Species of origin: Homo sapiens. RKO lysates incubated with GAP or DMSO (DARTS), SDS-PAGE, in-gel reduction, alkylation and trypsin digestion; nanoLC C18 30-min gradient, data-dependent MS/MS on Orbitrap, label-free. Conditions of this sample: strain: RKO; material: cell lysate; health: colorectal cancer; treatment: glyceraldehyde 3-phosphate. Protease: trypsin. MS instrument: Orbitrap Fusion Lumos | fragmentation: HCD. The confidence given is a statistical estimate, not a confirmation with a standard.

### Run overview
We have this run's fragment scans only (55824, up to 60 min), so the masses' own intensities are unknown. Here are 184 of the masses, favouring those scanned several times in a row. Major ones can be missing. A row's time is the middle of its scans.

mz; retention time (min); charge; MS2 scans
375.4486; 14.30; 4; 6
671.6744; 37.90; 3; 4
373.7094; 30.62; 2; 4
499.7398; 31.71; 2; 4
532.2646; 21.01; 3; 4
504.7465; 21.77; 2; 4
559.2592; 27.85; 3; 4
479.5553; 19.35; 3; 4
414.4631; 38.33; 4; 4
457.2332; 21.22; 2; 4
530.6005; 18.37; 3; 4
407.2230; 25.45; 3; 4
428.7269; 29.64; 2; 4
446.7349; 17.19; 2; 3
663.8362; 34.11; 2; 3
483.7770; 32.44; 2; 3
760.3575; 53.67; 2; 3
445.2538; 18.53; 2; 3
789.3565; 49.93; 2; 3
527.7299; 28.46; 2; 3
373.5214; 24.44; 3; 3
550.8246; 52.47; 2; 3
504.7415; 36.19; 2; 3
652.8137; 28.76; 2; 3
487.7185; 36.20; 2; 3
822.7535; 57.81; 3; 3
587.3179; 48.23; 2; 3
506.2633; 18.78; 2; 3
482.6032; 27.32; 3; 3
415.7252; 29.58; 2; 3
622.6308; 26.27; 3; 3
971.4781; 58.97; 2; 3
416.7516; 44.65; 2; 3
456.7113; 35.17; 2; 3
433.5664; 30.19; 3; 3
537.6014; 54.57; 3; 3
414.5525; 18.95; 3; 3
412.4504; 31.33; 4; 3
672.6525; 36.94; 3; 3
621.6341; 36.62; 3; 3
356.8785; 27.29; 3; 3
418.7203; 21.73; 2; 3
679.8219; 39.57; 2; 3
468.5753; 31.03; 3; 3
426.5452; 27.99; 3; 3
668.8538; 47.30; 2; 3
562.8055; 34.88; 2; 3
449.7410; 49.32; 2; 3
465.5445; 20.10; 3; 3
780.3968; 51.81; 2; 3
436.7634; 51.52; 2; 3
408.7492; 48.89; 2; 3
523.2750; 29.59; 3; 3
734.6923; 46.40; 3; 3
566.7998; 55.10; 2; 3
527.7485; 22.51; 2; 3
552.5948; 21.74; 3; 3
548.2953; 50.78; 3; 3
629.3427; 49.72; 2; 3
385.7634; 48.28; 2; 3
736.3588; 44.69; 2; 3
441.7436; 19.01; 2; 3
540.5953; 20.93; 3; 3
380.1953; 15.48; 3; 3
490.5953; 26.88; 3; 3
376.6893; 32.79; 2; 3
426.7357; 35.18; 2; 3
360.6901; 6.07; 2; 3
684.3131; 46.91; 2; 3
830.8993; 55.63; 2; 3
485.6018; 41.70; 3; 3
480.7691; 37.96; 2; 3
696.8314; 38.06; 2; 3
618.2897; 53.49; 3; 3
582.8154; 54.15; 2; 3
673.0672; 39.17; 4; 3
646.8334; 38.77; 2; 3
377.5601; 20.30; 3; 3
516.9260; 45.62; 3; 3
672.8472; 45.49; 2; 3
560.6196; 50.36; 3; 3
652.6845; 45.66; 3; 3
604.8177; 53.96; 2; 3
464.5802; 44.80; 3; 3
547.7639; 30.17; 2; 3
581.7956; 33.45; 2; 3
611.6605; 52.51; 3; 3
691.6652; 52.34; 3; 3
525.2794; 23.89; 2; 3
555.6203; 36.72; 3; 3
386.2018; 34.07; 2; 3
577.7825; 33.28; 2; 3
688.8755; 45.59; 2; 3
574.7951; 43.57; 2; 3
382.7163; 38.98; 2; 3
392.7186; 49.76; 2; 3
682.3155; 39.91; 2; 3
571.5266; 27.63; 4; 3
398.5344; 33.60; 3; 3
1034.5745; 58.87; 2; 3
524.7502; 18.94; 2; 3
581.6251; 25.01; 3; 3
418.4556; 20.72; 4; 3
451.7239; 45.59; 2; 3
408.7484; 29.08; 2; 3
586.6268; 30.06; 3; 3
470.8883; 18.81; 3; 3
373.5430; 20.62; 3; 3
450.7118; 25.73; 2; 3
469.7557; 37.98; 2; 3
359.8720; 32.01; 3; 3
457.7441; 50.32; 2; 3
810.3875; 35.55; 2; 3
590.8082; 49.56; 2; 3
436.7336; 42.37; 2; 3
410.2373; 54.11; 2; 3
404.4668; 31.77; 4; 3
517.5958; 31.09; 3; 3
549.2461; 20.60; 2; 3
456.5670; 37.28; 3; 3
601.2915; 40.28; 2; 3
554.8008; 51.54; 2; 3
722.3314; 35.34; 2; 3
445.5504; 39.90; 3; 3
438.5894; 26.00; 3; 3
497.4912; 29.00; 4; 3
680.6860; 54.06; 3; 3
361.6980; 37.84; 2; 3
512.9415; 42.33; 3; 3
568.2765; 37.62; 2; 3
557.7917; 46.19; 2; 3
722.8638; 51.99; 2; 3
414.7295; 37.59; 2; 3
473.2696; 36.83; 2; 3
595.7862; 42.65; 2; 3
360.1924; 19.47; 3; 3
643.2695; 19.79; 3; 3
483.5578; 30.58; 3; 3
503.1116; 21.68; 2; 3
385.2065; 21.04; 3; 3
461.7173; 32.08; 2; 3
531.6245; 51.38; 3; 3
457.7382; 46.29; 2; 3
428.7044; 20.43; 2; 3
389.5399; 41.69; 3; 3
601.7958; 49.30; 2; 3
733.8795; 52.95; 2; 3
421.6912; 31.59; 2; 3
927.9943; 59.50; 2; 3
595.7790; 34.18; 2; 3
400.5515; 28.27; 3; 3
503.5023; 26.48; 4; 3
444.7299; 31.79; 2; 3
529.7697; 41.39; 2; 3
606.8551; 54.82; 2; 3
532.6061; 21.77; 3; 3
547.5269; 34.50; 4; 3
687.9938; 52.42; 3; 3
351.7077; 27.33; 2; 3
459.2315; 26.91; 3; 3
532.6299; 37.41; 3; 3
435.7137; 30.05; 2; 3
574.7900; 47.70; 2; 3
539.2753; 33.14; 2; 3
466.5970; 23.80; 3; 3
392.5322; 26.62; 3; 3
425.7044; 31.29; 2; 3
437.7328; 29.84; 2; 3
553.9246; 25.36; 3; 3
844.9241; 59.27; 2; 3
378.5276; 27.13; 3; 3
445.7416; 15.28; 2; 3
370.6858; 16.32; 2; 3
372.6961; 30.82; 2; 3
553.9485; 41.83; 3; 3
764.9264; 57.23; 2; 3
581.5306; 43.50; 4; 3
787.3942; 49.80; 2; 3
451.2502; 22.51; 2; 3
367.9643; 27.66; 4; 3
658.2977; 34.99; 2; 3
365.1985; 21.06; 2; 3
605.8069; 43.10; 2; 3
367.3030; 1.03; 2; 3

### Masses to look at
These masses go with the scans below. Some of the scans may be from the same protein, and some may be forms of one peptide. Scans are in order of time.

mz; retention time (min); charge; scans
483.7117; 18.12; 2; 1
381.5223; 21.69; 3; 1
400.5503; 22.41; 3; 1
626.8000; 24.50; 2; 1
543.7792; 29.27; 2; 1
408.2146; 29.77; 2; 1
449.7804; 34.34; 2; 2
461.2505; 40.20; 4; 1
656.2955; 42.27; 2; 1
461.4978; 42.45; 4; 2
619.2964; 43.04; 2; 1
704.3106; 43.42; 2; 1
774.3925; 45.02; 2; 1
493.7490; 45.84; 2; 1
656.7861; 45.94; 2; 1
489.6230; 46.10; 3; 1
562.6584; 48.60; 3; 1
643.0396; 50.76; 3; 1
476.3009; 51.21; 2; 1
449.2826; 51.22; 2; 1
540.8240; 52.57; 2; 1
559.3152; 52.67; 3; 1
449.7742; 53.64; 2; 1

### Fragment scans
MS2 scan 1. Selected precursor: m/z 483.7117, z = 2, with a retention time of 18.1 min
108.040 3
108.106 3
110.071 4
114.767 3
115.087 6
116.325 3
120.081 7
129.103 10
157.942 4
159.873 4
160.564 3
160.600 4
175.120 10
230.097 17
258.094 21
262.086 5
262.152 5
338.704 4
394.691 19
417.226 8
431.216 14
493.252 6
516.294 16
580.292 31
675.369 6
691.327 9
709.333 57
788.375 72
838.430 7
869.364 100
Identified fragments: 869.36: y7 | 709.33: y6 | 580.29: y5 | 258.09: b2 | 230.10: a2 | 175.12: y1 | 691.33: y6-18 | 120.08: F immonium | 493.25: y4
ID: PC[+57.0215]ESGNFR
Estimated confidence: almost certain
Competing matches: none in contention
Protein: Interleukin enhancer-binding factor 2 (ILF2, Q12905)

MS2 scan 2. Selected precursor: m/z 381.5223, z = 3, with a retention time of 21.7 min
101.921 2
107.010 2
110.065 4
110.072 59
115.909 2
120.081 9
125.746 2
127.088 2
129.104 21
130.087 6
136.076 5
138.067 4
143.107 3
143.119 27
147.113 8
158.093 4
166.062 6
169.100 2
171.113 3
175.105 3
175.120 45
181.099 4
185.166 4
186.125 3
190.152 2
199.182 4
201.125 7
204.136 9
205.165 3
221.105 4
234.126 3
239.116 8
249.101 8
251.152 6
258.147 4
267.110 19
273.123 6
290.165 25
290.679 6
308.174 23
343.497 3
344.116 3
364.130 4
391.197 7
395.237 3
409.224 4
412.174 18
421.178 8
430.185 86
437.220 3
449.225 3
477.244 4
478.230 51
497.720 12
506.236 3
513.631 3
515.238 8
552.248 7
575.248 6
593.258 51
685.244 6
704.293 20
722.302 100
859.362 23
Identified fragments: 722.30: y6 | 430.19: y7^2+ | 110.07: H immonium | 593.26: y5 | 478.23: y4 | 175.12: y1 | 143.12: a2 | 308.17: int GIH | 859.36: y7 | 704.29: y6-18 | 267.11: int HE | 239.12: int HE-28 | 249.10: int HE-18 | 515.24: y9^2+ | 421.18: y7-18^2+ | 391.20: y3 | 273.12: y2-17 | 575.25: y5-18 | 251.15: int IH | 158.09: y1-17 | 506.24: y9-18^2+ | 437.22: int GIHE | 171.11: b2
ID: LGIHEDSTN[+0.9840]R
Estimated confidence: almost certain
Competing matches: none in contention
Protein: Heat shock protein HSP 90-beta (HSP90AB1, P08238)

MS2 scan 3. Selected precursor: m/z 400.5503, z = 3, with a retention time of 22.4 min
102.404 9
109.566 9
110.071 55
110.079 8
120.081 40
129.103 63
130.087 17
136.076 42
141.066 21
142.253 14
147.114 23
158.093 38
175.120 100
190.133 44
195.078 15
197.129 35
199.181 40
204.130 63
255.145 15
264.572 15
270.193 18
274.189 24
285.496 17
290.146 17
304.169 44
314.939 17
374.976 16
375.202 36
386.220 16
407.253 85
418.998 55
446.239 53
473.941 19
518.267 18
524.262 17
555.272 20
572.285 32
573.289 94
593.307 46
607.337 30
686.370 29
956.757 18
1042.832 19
Identified fragments: 175.12: y1 | 407.25: b3 | 204.13: b3^2+ | 110.07: H immonium | 446.24: y4 | 593.31: y5 | 304.17: b5^2+ | 120.08: F immonium | 158.09: y1-17 | 375.20: y3 | 607.34: b5 | 270.19: b2
ID: RLHAEFAAER
Estimated confidence: almost certain
Competing matches: none in contention
Protein: dCTP pyrophosphatase 1 (DCTPP1, Q9H773)

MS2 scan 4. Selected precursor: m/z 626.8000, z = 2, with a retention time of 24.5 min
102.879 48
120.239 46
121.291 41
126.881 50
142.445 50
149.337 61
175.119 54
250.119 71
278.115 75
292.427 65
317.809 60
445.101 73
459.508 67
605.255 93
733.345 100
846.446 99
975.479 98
Identified fragments: 733.35: y6 | 846.45: y7 | 975.48: y8 | 605.26: y5 | 278.12: b2 | 250.12: a2 | 175.12: y1
ID: NYEIKN[+0.9840]EADR
Estimated confidence: highly likely
Competing matches: none in contention
Protein: Actin-related protein 2/3 complex subunit 3 (ARPC3, O15145)

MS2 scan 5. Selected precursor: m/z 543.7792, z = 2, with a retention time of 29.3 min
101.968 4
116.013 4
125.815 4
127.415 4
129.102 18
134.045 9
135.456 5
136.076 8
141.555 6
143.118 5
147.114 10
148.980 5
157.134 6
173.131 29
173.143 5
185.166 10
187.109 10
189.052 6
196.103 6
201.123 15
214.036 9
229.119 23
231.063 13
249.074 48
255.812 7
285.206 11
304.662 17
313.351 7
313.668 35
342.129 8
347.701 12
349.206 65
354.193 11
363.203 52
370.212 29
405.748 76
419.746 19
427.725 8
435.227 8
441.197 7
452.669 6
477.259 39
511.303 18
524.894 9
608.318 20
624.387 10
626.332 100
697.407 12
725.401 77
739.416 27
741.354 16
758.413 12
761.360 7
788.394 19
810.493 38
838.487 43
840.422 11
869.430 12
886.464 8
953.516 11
Identified fragments: 626.33: b5 | 725.40: b6 | 363.20: b6^2+ | 249.07: y2 | 838.49: b7 | 477.26: b8^2+ | 810.49: a7 | 313.67: b5^2+ | 229.12: int LD | 608.32: b5-18 | 419.75: b7^2+ | 511.30: b4 | 304.66: b5-18^2+ | 201.12: int LD-28 | 231.06: y2-18 | 697.41: a6 | 285.21: b2 | 953.52: b8 | 354.19: b6-18^2+ | 134.05: y1 | 342.13: int PED
ID: RKPEDVLDD
Estimated confidence: almost certain
Competing matches: none in contention
Protein: Basigin (BSG, P35613)

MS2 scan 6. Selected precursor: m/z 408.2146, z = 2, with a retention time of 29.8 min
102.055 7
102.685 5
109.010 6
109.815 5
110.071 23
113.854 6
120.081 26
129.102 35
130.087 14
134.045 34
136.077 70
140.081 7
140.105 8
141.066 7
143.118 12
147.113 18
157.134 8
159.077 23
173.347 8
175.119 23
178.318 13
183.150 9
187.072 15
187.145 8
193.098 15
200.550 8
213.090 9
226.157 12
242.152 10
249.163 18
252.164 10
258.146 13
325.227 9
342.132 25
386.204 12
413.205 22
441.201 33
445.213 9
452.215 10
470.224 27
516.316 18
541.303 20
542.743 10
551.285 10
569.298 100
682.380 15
Identified fragments: 569.30: b5 | 134.05: y1 | 441.20: int PEDV | 470.22: b4 | 342.13: int PED | 541.30: a5 | 682.38: b6 | 226.16: b2 | 551.29: b5-18 | 452.22: b4-18 | 102.06: E immonium
ID: KPEDVLD
Estimated confidence: highly likely
Competing matches: none in contention
Protein: Basigin (BSG, P35613)

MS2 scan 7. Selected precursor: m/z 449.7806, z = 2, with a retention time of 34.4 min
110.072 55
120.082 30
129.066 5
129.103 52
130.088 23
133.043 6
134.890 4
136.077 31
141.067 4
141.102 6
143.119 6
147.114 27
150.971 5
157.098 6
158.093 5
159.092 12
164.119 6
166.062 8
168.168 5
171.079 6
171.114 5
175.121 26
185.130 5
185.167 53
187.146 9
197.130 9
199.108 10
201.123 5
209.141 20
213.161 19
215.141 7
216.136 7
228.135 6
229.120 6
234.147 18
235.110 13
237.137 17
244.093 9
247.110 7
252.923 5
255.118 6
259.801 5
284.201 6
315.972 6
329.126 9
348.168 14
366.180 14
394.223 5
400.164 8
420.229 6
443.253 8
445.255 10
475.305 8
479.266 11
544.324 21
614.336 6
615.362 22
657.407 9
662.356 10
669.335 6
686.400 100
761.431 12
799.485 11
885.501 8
Identified fragments: 686.40: y7 | 185.17: a2 | 175.12: y1 | 615.36: y6 | 544.32: y5 | 213.16: b2 | 799.49: y8 | 445.26: y4 | 284.20: b3 | 158.09: y1-17
ID: VLAAVQAAR
Estimated confidence: almost certain
Competing matches: none in contention
Protein: Midasin (MDN1, Q9NU22)

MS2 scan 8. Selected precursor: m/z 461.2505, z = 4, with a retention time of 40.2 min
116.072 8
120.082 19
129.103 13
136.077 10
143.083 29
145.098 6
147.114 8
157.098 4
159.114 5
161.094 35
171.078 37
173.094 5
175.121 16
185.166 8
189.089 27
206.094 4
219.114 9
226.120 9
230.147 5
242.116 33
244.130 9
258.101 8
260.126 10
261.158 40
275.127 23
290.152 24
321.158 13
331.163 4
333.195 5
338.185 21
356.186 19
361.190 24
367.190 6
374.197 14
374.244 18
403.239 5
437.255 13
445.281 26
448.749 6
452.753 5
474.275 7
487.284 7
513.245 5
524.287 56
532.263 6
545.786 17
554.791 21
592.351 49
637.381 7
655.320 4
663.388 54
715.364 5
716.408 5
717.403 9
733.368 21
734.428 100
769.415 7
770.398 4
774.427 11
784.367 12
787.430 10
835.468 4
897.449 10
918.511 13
Identified fragments: 734.43: y6 | 524.29: y4 | 275.13: b2 | 554.79: b10^2+ | 338.19: y2 | 356.19: b3-18 | 545.79: b10-18^2+ | 175.12: y1 | 374.20: b3 | 321.16: y2-17 | 918.51: y8 | 437.26: y3 | 787.43: b7 | 136.08: Y immonium | 717.40: y6-17 | 487.28: b4 | 769.42: b7-18 | 770.40: b7-17
ID: HHVLQTAHPSPLSVYR
Estimated confidence: highly likely
Competing matches: none in contention
Protein: Uracil-DNA glycosylase (UNG, P13051)

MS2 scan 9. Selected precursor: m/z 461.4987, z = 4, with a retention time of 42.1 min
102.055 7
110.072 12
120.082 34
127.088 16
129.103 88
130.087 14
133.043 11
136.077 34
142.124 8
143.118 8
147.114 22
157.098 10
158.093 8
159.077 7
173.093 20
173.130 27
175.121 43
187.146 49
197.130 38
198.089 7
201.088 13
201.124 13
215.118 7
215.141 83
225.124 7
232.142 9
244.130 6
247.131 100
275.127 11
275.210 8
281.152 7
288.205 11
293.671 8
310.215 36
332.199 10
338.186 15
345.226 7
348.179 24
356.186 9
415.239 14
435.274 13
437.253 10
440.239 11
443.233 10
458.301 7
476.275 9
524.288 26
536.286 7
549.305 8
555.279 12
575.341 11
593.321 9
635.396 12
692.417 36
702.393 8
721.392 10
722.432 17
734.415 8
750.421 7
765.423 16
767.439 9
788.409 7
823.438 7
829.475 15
Compared with scan 8, this peptide measures about 0.99 Da heavier. The peaks in common include scan 8's b2, y1, y2, y3, y4 and y6. Moved by the same mass, divided by the ion's charge: scan 8's b7 to 788.41, b10^2+ to 555.28.
Identified fragments: 247.13: a2 | 175.12: y1 | 136.08: Y immonium | 524.29: y4 | 338.19: y2 | 555.28: b10^2+ | 110.07: H immonium | 275.13: b2 | 437.25: y3 | 356.19: b3-18 | 158.09: y1-17 | 734.42: y6 | 788.41: b7
ID: HHVLQ[+0.9840]TAHPSPLSVYR
Estimated confidence: more likely than not
Competing matches: none in contention
Protein: Uracil-DNA glycosylase (UNG, P13051), if the peptide is right

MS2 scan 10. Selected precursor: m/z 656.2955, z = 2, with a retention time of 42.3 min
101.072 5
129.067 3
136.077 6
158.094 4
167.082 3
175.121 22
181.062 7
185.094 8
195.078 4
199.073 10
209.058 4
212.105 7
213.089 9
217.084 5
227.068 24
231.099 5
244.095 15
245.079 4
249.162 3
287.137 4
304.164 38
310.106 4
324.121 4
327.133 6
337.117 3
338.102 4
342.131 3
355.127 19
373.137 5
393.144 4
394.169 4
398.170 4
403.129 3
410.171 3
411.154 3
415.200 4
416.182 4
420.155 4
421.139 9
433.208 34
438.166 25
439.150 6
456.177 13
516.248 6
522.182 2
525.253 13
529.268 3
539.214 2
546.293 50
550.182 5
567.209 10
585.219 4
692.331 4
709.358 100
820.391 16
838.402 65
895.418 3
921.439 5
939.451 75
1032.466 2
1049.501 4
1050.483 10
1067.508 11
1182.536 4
Identified fragments: 709.36: y5 | 939.45: y7 | 838.40: y6 | 546.29: y4 | 304.16: y2 | 433.21: y3 | 227.07: b2-18 | 175.12: y1 | 355.13: b3-18 | 820.39: y6-18 | 244.10: int DQ | 456.18: b4-18 | 525.25: y8-18^2+ | 1067.51: y8 | 1050.48: y8-17 | 213.09: int TE-18 | 136.08: Y immonium | 101.07: Q immonium | 373.14: b3 | 231.10: int TE | 921.44: y7-18 | 217.08: a2 | 415.20: y3-18 | 245.08: b2 | 287.14: y2-17 | 1049.50: y8-18 | 158.09: y1-17 | 692.33: y5-17 | 416.18: y3-17 | 1182.54: y9 | 585.22: b5-18 | 529.27: y4-17
ID: EDQTEYLEER
Estimated confidence: almost certain
Competing matches: none in contention
Protein: Heat shock protein HSP 90-beta (HSP90AB1, P08238) (or a close relative)

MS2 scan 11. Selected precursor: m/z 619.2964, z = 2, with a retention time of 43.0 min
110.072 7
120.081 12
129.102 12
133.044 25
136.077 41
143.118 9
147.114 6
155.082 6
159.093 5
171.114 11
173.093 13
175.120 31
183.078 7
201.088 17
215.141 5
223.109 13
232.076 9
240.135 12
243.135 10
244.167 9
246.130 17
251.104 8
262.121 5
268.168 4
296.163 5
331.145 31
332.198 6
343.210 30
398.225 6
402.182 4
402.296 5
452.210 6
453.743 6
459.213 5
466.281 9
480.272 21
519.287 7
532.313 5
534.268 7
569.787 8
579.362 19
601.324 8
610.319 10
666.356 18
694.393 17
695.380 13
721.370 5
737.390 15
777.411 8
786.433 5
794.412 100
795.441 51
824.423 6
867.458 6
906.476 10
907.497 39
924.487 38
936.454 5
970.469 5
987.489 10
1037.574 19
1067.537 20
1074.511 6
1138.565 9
Identified fragments: 136.08: Y immonium | 223.11: a2 | 695.38: y6 | 129.10: y1-18 | 987.49: y8 | 251.10: b2 | 332.20: y3 | 824.42: y7 | 1074.51: y9 | 147.11: y1 | 532.31: y5 | 970.47: y8-17
ID: YSYQ[+0.9840]YTVANK
Estimated confidence: highly likely
Competing matches: none in contention
Protein: Endoplasmic reticulum-Golgi intermediate compartment protein 1 (ERGIC1, Q969X5)

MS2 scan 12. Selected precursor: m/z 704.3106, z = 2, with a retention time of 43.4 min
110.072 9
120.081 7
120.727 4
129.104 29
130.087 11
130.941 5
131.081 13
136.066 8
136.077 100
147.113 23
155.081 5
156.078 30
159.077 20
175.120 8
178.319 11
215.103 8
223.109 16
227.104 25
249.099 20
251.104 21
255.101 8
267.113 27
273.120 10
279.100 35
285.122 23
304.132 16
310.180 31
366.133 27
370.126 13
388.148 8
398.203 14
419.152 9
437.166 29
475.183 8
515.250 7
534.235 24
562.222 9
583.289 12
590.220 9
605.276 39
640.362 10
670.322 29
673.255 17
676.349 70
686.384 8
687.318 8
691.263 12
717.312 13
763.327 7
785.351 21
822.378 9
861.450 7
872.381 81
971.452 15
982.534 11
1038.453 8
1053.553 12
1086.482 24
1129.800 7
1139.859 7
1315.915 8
Identified fragments: 136.08: Y immonium | 872.38: y8 | 279.10: int YD | 156.08: y1 | 670.32: y6 | 437.17: b4 | 366.13: int SYD | 267.11: y2-18 | 1086.48: y10 | 285.12: y2 | 785.35: y7 | 251.10: int SY | 159.08: b2 | 223.11: int SY-28 | 304.13: b3-18 | 971.45: y9 | 398.20: y3 | 131.08: a2 | 583.29: y5 | 273.12: int SGQ | 419.15: b4-18 | 110.07: H immonium | 215.10: int DV | 388.15: int DSGQ
ID: ASYDVSDSGQLEH
Estimated confidence: almost certain
Competing matches: none in contention
Protein: ATP-dependent 6-phosphofructokinase, platelet type (PFKP, Q01813)

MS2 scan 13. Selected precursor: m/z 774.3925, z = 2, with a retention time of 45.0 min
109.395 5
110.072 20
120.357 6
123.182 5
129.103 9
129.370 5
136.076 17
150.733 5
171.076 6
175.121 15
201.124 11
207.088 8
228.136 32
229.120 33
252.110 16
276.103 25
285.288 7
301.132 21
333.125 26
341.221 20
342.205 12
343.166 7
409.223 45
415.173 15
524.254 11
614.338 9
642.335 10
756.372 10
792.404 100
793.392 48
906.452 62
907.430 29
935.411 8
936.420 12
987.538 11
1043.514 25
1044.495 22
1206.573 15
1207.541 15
Identified fragments: 792.40: y7 | 906.45: y8 | 409.22: y3 | 229.12: b2 | 1043.51: y9 | 301.13: int YH | 110.07: H immonium | 136.08: Y immonium | 252.11: int HN | 1206.57: y10 | 175.12: y1 | 342.21: b3 | 201.12: a2 | 756.37: b6 | 642.34: b5 | 614.34: a5
ID: VQ[+0.9840]IYHNPTANSFR
Estimated confidence: highly likely
Competing matches: none in contention
Protein: Vasodilator-stimulated phosphoprotein (VASP, P50552)

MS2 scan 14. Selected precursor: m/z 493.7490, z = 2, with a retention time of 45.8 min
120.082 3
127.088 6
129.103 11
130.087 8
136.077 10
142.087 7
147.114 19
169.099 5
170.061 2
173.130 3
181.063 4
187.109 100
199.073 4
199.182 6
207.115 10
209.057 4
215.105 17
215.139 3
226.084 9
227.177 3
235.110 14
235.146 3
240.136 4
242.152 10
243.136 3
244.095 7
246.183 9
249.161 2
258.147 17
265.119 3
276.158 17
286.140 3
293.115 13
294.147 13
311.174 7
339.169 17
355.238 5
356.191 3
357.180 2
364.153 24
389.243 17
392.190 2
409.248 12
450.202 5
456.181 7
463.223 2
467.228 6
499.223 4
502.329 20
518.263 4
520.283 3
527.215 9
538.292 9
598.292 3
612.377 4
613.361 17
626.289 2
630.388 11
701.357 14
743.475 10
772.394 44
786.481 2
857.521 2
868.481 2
Identified fragments: 187.11: a2 | 772.39: y6 | 364.15: int AYQ[+0.9840] | 147.11: y1 | 215.11: b2 | 258.15: a3 | 235.11: int AY | 701.36: y5 | 293.12: int YQ[+0.9840] | 409.25: y3 | 129.10: y1-18 | 207.12: int AY-28 | 136.08: Y immonium | 246.18: y2 | 527.22: int AYQ[+0.9840]Y | 538.29: y4 | 130.09: y1-17 | 456.18: int YQ[+0.9840]Y | 265.12: int YQ[+0.9840]-28 | 520.28: y4-18 | 286.14: b3 | 463.22: int VAYQ[+0.9840]
ID: DVAYQ[+0.9840]YVK
Estimated confidence: almost certain
Competing matches: none in contention
Protein: Single-stranded DNA-binding protein, mitochondrial (SSBP1, Q04837)

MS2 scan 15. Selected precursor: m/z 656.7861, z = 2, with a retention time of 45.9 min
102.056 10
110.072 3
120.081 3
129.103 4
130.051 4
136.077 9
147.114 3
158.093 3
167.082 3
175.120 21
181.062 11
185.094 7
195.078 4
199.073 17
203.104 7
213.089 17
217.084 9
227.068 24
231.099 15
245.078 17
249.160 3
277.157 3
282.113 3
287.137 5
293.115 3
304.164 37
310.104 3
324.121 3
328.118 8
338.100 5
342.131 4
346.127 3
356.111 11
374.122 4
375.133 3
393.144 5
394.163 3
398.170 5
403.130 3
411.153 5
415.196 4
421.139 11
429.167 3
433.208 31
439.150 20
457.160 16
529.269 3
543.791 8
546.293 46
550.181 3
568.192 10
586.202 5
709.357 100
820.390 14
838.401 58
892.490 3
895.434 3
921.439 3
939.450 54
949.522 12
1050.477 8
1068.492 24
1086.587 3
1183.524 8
Against scan 10, this peptide measures about 0.98 Da heavier. Shared peaks include that scan's b2, y1, y2, y3, y4, y5, y6 and y7. Moved by the same mass: that scan's b3 to 374.12, y8 to 1068.49, y9 to 1183.52.
Identified fragments: 709.36: y5 | 838.40: y6 | 939.45: y7 | 546.29: y4 | 304.16: y2 | 433.21: y3 | 227.07: b2-18 | 1068.49: y8 | 175.12: y1 | 245.08: b2 | 213.09: int Q[+0.9840]T-18 | 457.16: b4-18 | 231.10: int Q[+0.9840]T | 820.39: y6-18 | 356.11: b3-18 | 102.06: a1 | 217.08: a2 | 136.08: Y immonium | 1183.52: y9 | 1050.48: y8-18 | 203.10: int Q[+0.9840]T-28 | 586.20: b5-18 | 287.14: y2-17 | 415.20: y3-18 | 374.12: b3 | 293.12: int EY | 346.13: a3 | 394.16: int TEY | 529.27: y4-17 | 921.44: y7-18 | 249.16: int YL-28 | 158.09: y1-17 | 277.16: int YL
ID: EDQ[+0.9840]TEYLEER
Estimated confidence: almost certain
Competing matches: none in contention
Protein: Heat shock protein HSP 90-beta (HSP90AB1, P08238) (or a close relative)

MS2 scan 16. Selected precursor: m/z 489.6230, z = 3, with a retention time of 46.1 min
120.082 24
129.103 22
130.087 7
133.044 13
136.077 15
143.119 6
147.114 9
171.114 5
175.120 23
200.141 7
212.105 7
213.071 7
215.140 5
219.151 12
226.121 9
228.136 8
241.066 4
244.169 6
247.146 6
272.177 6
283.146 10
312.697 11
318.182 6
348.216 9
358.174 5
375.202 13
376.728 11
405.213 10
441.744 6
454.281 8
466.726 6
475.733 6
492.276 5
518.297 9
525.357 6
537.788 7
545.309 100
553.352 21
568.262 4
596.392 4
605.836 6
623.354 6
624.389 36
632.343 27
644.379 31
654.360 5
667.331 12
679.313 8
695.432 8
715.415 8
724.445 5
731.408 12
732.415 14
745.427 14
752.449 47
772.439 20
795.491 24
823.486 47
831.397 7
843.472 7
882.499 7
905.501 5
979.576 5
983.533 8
Identified fragments: 545.31: y5 | 752.45: b8 | 823.49: b9 | 624.39: b6 | 644.38: y6 | 795.49: a9 | 175.12: y1 | 553.35: b5 | 772.44: y8 | 375.20: y3 | 376.73: b8^2+ | 312.70: b6^2+ | 348.22: b7^2+ | 228.14: int GAV | 454.28: b4 | 695.43: b7 | 715.42: y7 | 843.47: y9 | 525.36: a5 | 143.12: int VA-28 | 171.11: int VA | 979.58: b11 | 358.17: y3-17 | 596.39: a6
ID: TRPVVAAGAVGLAQ[+0.9840]R
Estimated confidence: almost certain
Competing matches: none in contention
Protein: Medium-chain specific acyl-CoA dehydrogenase, mitochondrial (ACADM, P11310)

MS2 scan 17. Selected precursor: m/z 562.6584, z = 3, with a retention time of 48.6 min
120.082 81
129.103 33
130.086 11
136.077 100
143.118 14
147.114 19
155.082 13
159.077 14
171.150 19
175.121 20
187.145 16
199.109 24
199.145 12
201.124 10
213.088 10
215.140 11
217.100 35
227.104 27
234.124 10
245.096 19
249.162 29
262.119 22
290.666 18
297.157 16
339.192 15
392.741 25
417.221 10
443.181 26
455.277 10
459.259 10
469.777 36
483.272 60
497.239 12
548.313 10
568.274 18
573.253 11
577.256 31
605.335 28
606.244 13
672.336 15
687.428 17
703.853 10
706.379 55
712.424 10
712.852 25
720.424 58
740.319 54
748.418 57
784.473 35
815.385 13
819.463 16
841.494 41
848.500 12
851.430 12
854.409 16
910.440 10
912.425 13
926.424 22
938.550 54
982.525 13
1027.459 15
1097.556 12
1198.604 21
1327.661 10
Identified fragments: 483.27: b5 | 720.42: a8 | 748.42: b8 | 938.55: y9 | 841.49: y8 | 469.78: y9^2+ | 784.47: y7 | 392.74: y7^2+ | 175.12: y1 | 290.67: b6^2+ | 687.43: y6 | 339.19: b7^2+ | 982.53: b11-17 | 455.28: a5
ID: SRPAAPPAPGPGQLTLR
Estimated confidence: almost certain
Competing matches: none in contention
Protein: Synaptic vesicle membrane protein VAT-1 homolog (VAT1, Q99536)

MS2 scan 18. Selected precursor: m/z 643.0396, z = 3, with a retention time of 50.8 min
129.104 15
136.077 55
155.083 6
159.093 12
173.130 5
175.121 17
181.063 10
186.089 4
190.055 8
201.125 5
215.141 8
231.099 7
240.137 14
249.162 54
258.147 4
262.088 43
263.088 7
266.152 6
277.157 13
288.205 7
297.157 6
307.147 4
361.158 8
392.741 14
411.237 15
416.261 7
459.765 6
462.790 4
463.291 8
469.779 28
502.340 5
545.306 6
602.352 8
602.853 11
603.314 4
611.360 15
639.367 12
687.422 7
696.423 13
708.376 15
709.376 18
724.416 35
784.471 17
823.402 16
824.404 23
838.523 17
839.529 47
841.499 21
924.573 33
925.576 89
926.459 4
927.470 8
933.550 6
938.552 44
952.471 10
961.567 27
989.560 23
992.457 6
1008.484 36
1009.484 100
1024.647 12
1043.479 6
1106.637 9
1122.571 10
Against scan 17, this peptide measures about 241.14 Da heavier. The peaks in common include scan 17's y1, y6, y7, y7^2+, y8, y9 and y9^2+. Moved by the same mass, divided by the ion's charge: that scan's b5 to 724.42 (b7 here), b6^2+ to 411.24 (b8^2+ here), b7^2+ to 459.77 (b9^2+ here), b8 to 989.56 (b10 here).
Identified fragments: 938.55: y9 | 724.42: b7 | 469.78: y9^2+ | 961.57: a10 | 989.56: b10 | 841.50: y8 | 175.12: y1 | 784.47: y7 | 411.24: b8^2+ | 392.74: y7^2+ | 240.14: int PAA | 696.42: a7 | 602.85: y12^2+ 13C | 1106.64: y11 | 602.35: y12^2+ | 687.42: y6 | 288.21: y2 | 266.15: int APP | 545.31: y11-17^2+ | 459.77: b9^2+ | 502.34: y4
ID: LQSRPAAPPAPGPGQLTLR
Estimated confidence: almost certain
Competing matches: none in contention
Protein: Synaptic vesicle membrane protein VAT-1 homolog (VAT1, Q99536)

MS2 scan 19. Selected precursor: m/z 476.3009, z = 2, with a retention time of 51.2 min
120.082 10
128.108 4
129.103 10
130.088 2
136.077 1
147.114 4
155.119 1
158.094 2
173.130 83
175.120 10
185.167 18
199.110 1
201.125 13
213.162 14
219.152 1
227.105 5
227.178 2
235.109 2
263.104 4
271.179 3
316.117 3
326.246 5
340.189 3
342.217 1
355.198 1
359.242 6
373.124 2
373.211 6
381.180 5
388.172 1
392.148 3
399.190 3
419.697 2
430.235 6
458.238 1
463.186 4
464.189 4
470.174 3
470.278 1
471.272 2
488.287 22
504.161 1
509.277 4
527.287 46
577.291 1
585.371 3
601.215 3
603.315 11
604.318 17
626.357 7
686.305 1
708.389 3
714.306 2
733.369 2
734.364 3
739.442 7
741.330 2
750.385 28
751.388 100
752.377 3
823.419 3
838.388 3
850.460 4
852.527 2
Identified fragments: 527.29: y5 | 185.17: a2 | 213.16: b2 | 129.10: y1-18 | 739.44: y7 | 626.36: y6 | 373.21: y3 | 430.24: y4 | 381.18: int PGPE | 326.25: b3 | 509.28: y5-18 | 147.11: y1 | 130.09: y1-17 | 852.53: y8 | 355.20: y3-18
ID: VLLVPGPEK
Estimated confidence: almost certain
Competing matches: none in contention
Protein: Synaptic vesicle membrane protein VAT-1 homolog (VAT1, Q99536)
Likely co-fragmented peptide: TVFDEAIR [z=2] - 175.12: y1 | 201.13: b2 | 359.24: y3 | 488.29: y4 | 603.32: y5 | 750.39: y6

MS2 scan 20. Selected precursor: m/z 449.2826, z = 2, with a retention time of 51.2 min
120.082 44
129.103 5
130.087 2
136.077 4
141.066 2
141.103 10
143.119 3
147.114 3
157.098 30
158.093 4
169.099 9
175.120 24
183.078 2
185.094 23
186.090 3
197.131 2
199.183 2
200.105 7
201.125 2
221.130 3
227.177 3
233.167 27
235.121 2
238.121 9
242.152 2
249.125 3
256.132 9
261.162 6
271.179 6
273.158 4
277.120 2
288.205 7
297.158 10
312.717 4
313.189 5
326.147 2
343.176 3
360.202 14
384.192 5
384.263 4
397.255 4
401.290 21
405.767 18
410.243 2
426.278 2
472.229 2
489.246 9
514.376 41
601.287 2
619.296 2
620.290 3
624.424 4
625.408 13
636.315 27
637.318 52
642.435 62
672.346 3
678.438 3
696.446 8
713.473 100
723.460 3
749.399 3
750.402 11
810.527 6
Identified fragments: 713.47: y6 | 642.44: y5 | 514.38: y4 | 157.10: a2 | 175.12: y1 | 185.09: b2 | 401.29: y3 | 405.77: y7^2+ | 625.41: y5-17 | 297.16: int PAQ | 141.10: int PA-28 | 256.13: b3 | 238.12: b3-18 | 169.10: int PA | 696.45: y6-17 | 288.21: y2 | 200.11: int AQ | 810.53: y7 | 271.18: y2-17 | 384.19: b4 | 313.19: int AQI | 397.26: y7-17^2+ | 384.26: y3-17 | 158.09: y1-17 | 227.18: int IL | 242.15: int QI | 426.28: int AQIL | 199.18: int IL-28 | 410.24: int PAQI
ID: SPAQILLR
Estimated confidence: almost certain
Competing matches: none in contention
Protein: Aldo-keto reductase family 1 member A1 (AKR1A1, P14550) (or a close relative)
Likely co-fragmented peptide: FLFEGQR [z=2] - 261.16: b2 | 360.20: y3 | 489.25: y4 | 636.32: y5 | 749.40: y6

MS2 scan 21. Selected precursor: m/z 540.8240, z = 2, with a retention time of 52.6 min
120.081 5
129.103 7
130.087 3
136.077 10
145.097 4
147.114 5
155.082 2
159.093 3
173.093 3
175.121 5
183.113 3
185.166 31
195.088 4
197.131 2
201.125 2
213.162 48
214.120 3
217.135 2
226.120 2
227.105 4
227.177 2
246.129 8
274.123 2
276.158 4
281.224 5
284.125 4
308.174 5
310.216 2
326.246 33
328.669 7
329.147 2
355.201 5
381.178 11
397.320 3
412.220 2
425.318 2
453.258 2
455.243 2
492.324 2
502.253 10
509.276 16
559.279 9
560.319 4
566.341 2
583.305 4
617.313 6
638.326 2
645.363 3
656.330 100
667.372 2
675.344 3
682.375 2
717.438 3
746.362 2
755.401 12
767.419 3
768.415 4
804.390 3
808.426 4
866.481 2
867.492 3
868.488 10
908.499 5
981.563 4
Relative to scan 19, the neutral mass is about 129.05 Da heavier. Recurring here: scan 19's b2 and b3. Moved by the same mass: scan 19's y1 to 276.16 (y2 here), y3 to 502.25 (y4 here), y4 to 559.28 (y5 here), y5 to 656.33 (y6 here), y6 to 755.40 (y7 here).
Identified fragments: 656.33: y6 | 213.16: b2 | 326.25: b3 | 185.17: a2 | 509.28: int PGPEK | 755.40: y7 | 381.18: int PGPE | 502.25: y4 | 868.49: y8 | 559.28: y5 | 328.67: y6^2+ | 355.20: int PEK | 227.11: int PE | 981.56: y9 | 276.16: y2 | 284.13: int GPE | 397.32: a4 | 638.33: y6-18 | 227.18: int LL | 412.22: int GPEK | 155.08: int PG | 197.13: int VP | 425.32: b4 | 310.22: int LVP
ID: VLLVPGPEKE
Estimated confidence: almost certain
Competing matches: none in contention
Protein: Synaptic vesicle membrane protein VAT-1 homolog (VAT1, Q99536)

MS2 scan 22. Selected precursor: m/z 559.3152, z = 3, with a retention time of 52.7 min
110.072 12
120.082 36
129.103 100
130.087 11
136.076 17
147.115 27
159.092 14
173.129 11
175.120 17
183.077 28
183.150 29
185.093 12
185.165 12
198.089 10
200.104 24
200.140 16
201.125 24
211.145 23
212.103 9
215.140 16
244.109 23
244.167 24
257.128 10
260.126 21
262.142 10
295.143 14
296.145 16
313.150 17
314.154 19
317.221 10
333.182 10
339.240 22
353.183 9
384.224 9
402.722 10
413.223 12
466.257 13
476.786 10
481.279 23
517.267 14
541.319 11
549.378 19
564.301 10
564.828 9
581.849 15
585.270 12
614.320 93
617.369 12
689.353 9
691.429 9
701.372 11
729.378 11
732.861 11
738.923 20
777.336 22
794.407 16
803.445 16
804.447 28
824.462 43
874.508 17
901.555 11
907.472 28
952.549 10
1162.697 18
Identified fragments: 614.32: y6 | 824.46: y8 | 183.08: b2-17 | 200.10: b2 | 481.28: int PPSAK | 339.24: int PLK | 738.92: y14^2+ | 549.38: int PLKPL | 1162.70: y11 | 581.85: y11^2+ | 517.27: y5 | 159.09: W immonium | 466.26: b9-18^2+ | 617.37: y12^2+ | 952.55: y9 | 333.18: y3 | 257.13: b3 | 262.14: y2 | 476.79: y9^2+ | 353.18: int PPSA
ID: AQGWAPLKPLPPSAKD
Estimated confidence: almost certain
Competing matches: none in contention
Protein: Copine-1 (CPNE1, Q99829)

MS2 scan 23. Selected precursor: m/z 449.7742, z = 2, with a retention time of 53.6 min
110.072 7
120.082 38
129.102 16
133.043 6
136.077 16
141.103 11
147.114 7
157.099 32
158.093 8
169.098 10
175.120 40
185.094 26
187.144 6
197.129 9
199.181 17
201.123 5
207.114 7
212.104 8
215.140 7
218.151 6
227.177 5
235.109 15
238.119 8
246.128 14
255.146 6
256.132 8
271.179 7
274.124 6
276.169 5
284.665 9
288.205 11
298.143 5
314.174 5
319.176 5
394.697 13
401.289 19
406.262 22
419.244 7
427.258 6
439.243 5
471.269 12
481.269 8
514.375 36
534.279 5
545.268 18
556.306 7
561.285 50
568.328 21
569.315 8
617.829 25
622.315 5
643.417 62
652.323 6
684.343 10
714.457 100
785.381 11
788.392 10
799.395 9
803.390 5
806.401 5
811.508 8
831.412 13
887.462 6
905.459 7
Relative to scan 20, the neutral mass is about 0.98 Da heavier. Recurring here: scan 20's b2, b3, y1, y2, y3 and y4. Moved by the same mass, divided by the ion's charge: scan 20's y5 to 643.42, y6 to 714.46, y7 to 811.51, y7^2+ to 406.26.
Identified fragments: 714.46: y6 | 643.42: y5 | 175.12: y1 | 514.38: y4 | 157.10: a2 | 185.09: b2 | 406.26: y7^2+ | 401.29: y3 | 199.18: int IL-28 | 141.10: int PA-28 | 288.21: y2 | 169.10: int PA | 256.13: b3 | 811.51: y7 | 158.09: y1-17 | 238.12: b3-18 | 271.18: y2-17 | 427.26: int AQ[+0.9840]IL | 227.18: int IL | 298.14: int PAQ[+0.9840] | 314.17: int AQ[+0.9840]I
ID: SPAQ[+0.9840]ILLR
Estimated confidence: almost certain
Competing matches: none in contention
Protein: Aldo-keto reductase family 1 member A1 (AKR1A1, P14550) (or a close relative)

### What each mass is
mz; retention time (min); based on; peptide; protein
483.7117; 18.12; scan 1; PC[+57.0215]ESGNFR; ILF2
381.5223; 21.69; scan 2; LGIHEDSTN[+0.9840]R; HSP90AB1
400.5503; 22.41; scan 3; RLHAEFAAER; DCTPP1
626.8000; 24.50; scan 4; NYEIKN[+0.9840]EADR; ARPC3
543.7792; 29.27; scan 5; RKPEDVLDD; BSG
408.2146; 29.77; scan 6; KPEDVLD; BSG
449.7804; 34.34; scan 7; VLAAVQAAR; MDN1
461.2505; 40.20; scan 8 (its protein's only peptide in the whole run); HHVLQTAHPSPLSVYR; UNG (rests on one peptide)
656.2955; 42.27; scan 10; EDQTEYLEER; HSP90AB1 (or a close relative)
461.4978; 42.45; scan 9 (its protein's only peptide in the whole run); HHVLQ[+0.9840]TAHPSPLSVYR (uncertain); UNG, if the peptide is right (rests on one peptide)
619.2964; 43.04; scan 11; YSYQ[+0.9840]YTVANK; ERGIC1
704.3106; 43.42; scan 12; ASYDVSDSGQLEH; PFKP
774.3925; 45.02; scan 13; VQ[+0.9840]IYHNPTANSFR; VASP
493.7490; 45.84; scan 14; DVAYQ[+0.9840]YVK; SSBP1
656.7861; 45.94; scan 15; EDQ[+0.9840]TEYLEER; HSP90AB1 (or a close relative)
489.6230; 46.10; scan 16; TRPVVAAGAVGLAQ[+0.9840]R; ACADM
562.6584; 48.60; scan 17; SRPAAPPAPGPGQLTLR; VAT1
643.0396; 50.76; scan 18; LQSRPAAPPAPGPGQLTLR; VAT1
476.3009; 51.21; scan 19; VLLVPGPEK; VAT1
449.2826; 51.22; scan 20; SPAQILLR; AKR1A1 (or a close relative)
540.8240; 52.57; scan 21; VLLVPGPEKE; VAT1
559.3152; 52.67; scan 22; AQGWAPLKPLPPSAKD; CPNE1
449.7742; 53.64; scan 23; SPAQ[+0.9840]ILLR; AKR1A1 (or a close relative)

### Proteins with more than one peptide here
- Scans 2, 10 and 15: 2 peptides of Heat shock protein HSP 90-beta (HSP90AB1, P08238). These scans cover residues 187-196 and 439-448 of its 724 residues. 1 of the peptides could also come from a close relative.
- Scans 5 and 6: 2 peptides of Basigin (BSG, P35613). These scans cover residues 349-357 of its 385 residues.
- Scans 17, 18, 19 and 21: 4 peptides of Synaptic vesicle membrane protein VAT-1 homolog (VAT1, Q99536). These scans cover residues 64-82 and 383-392 of its 393 residues.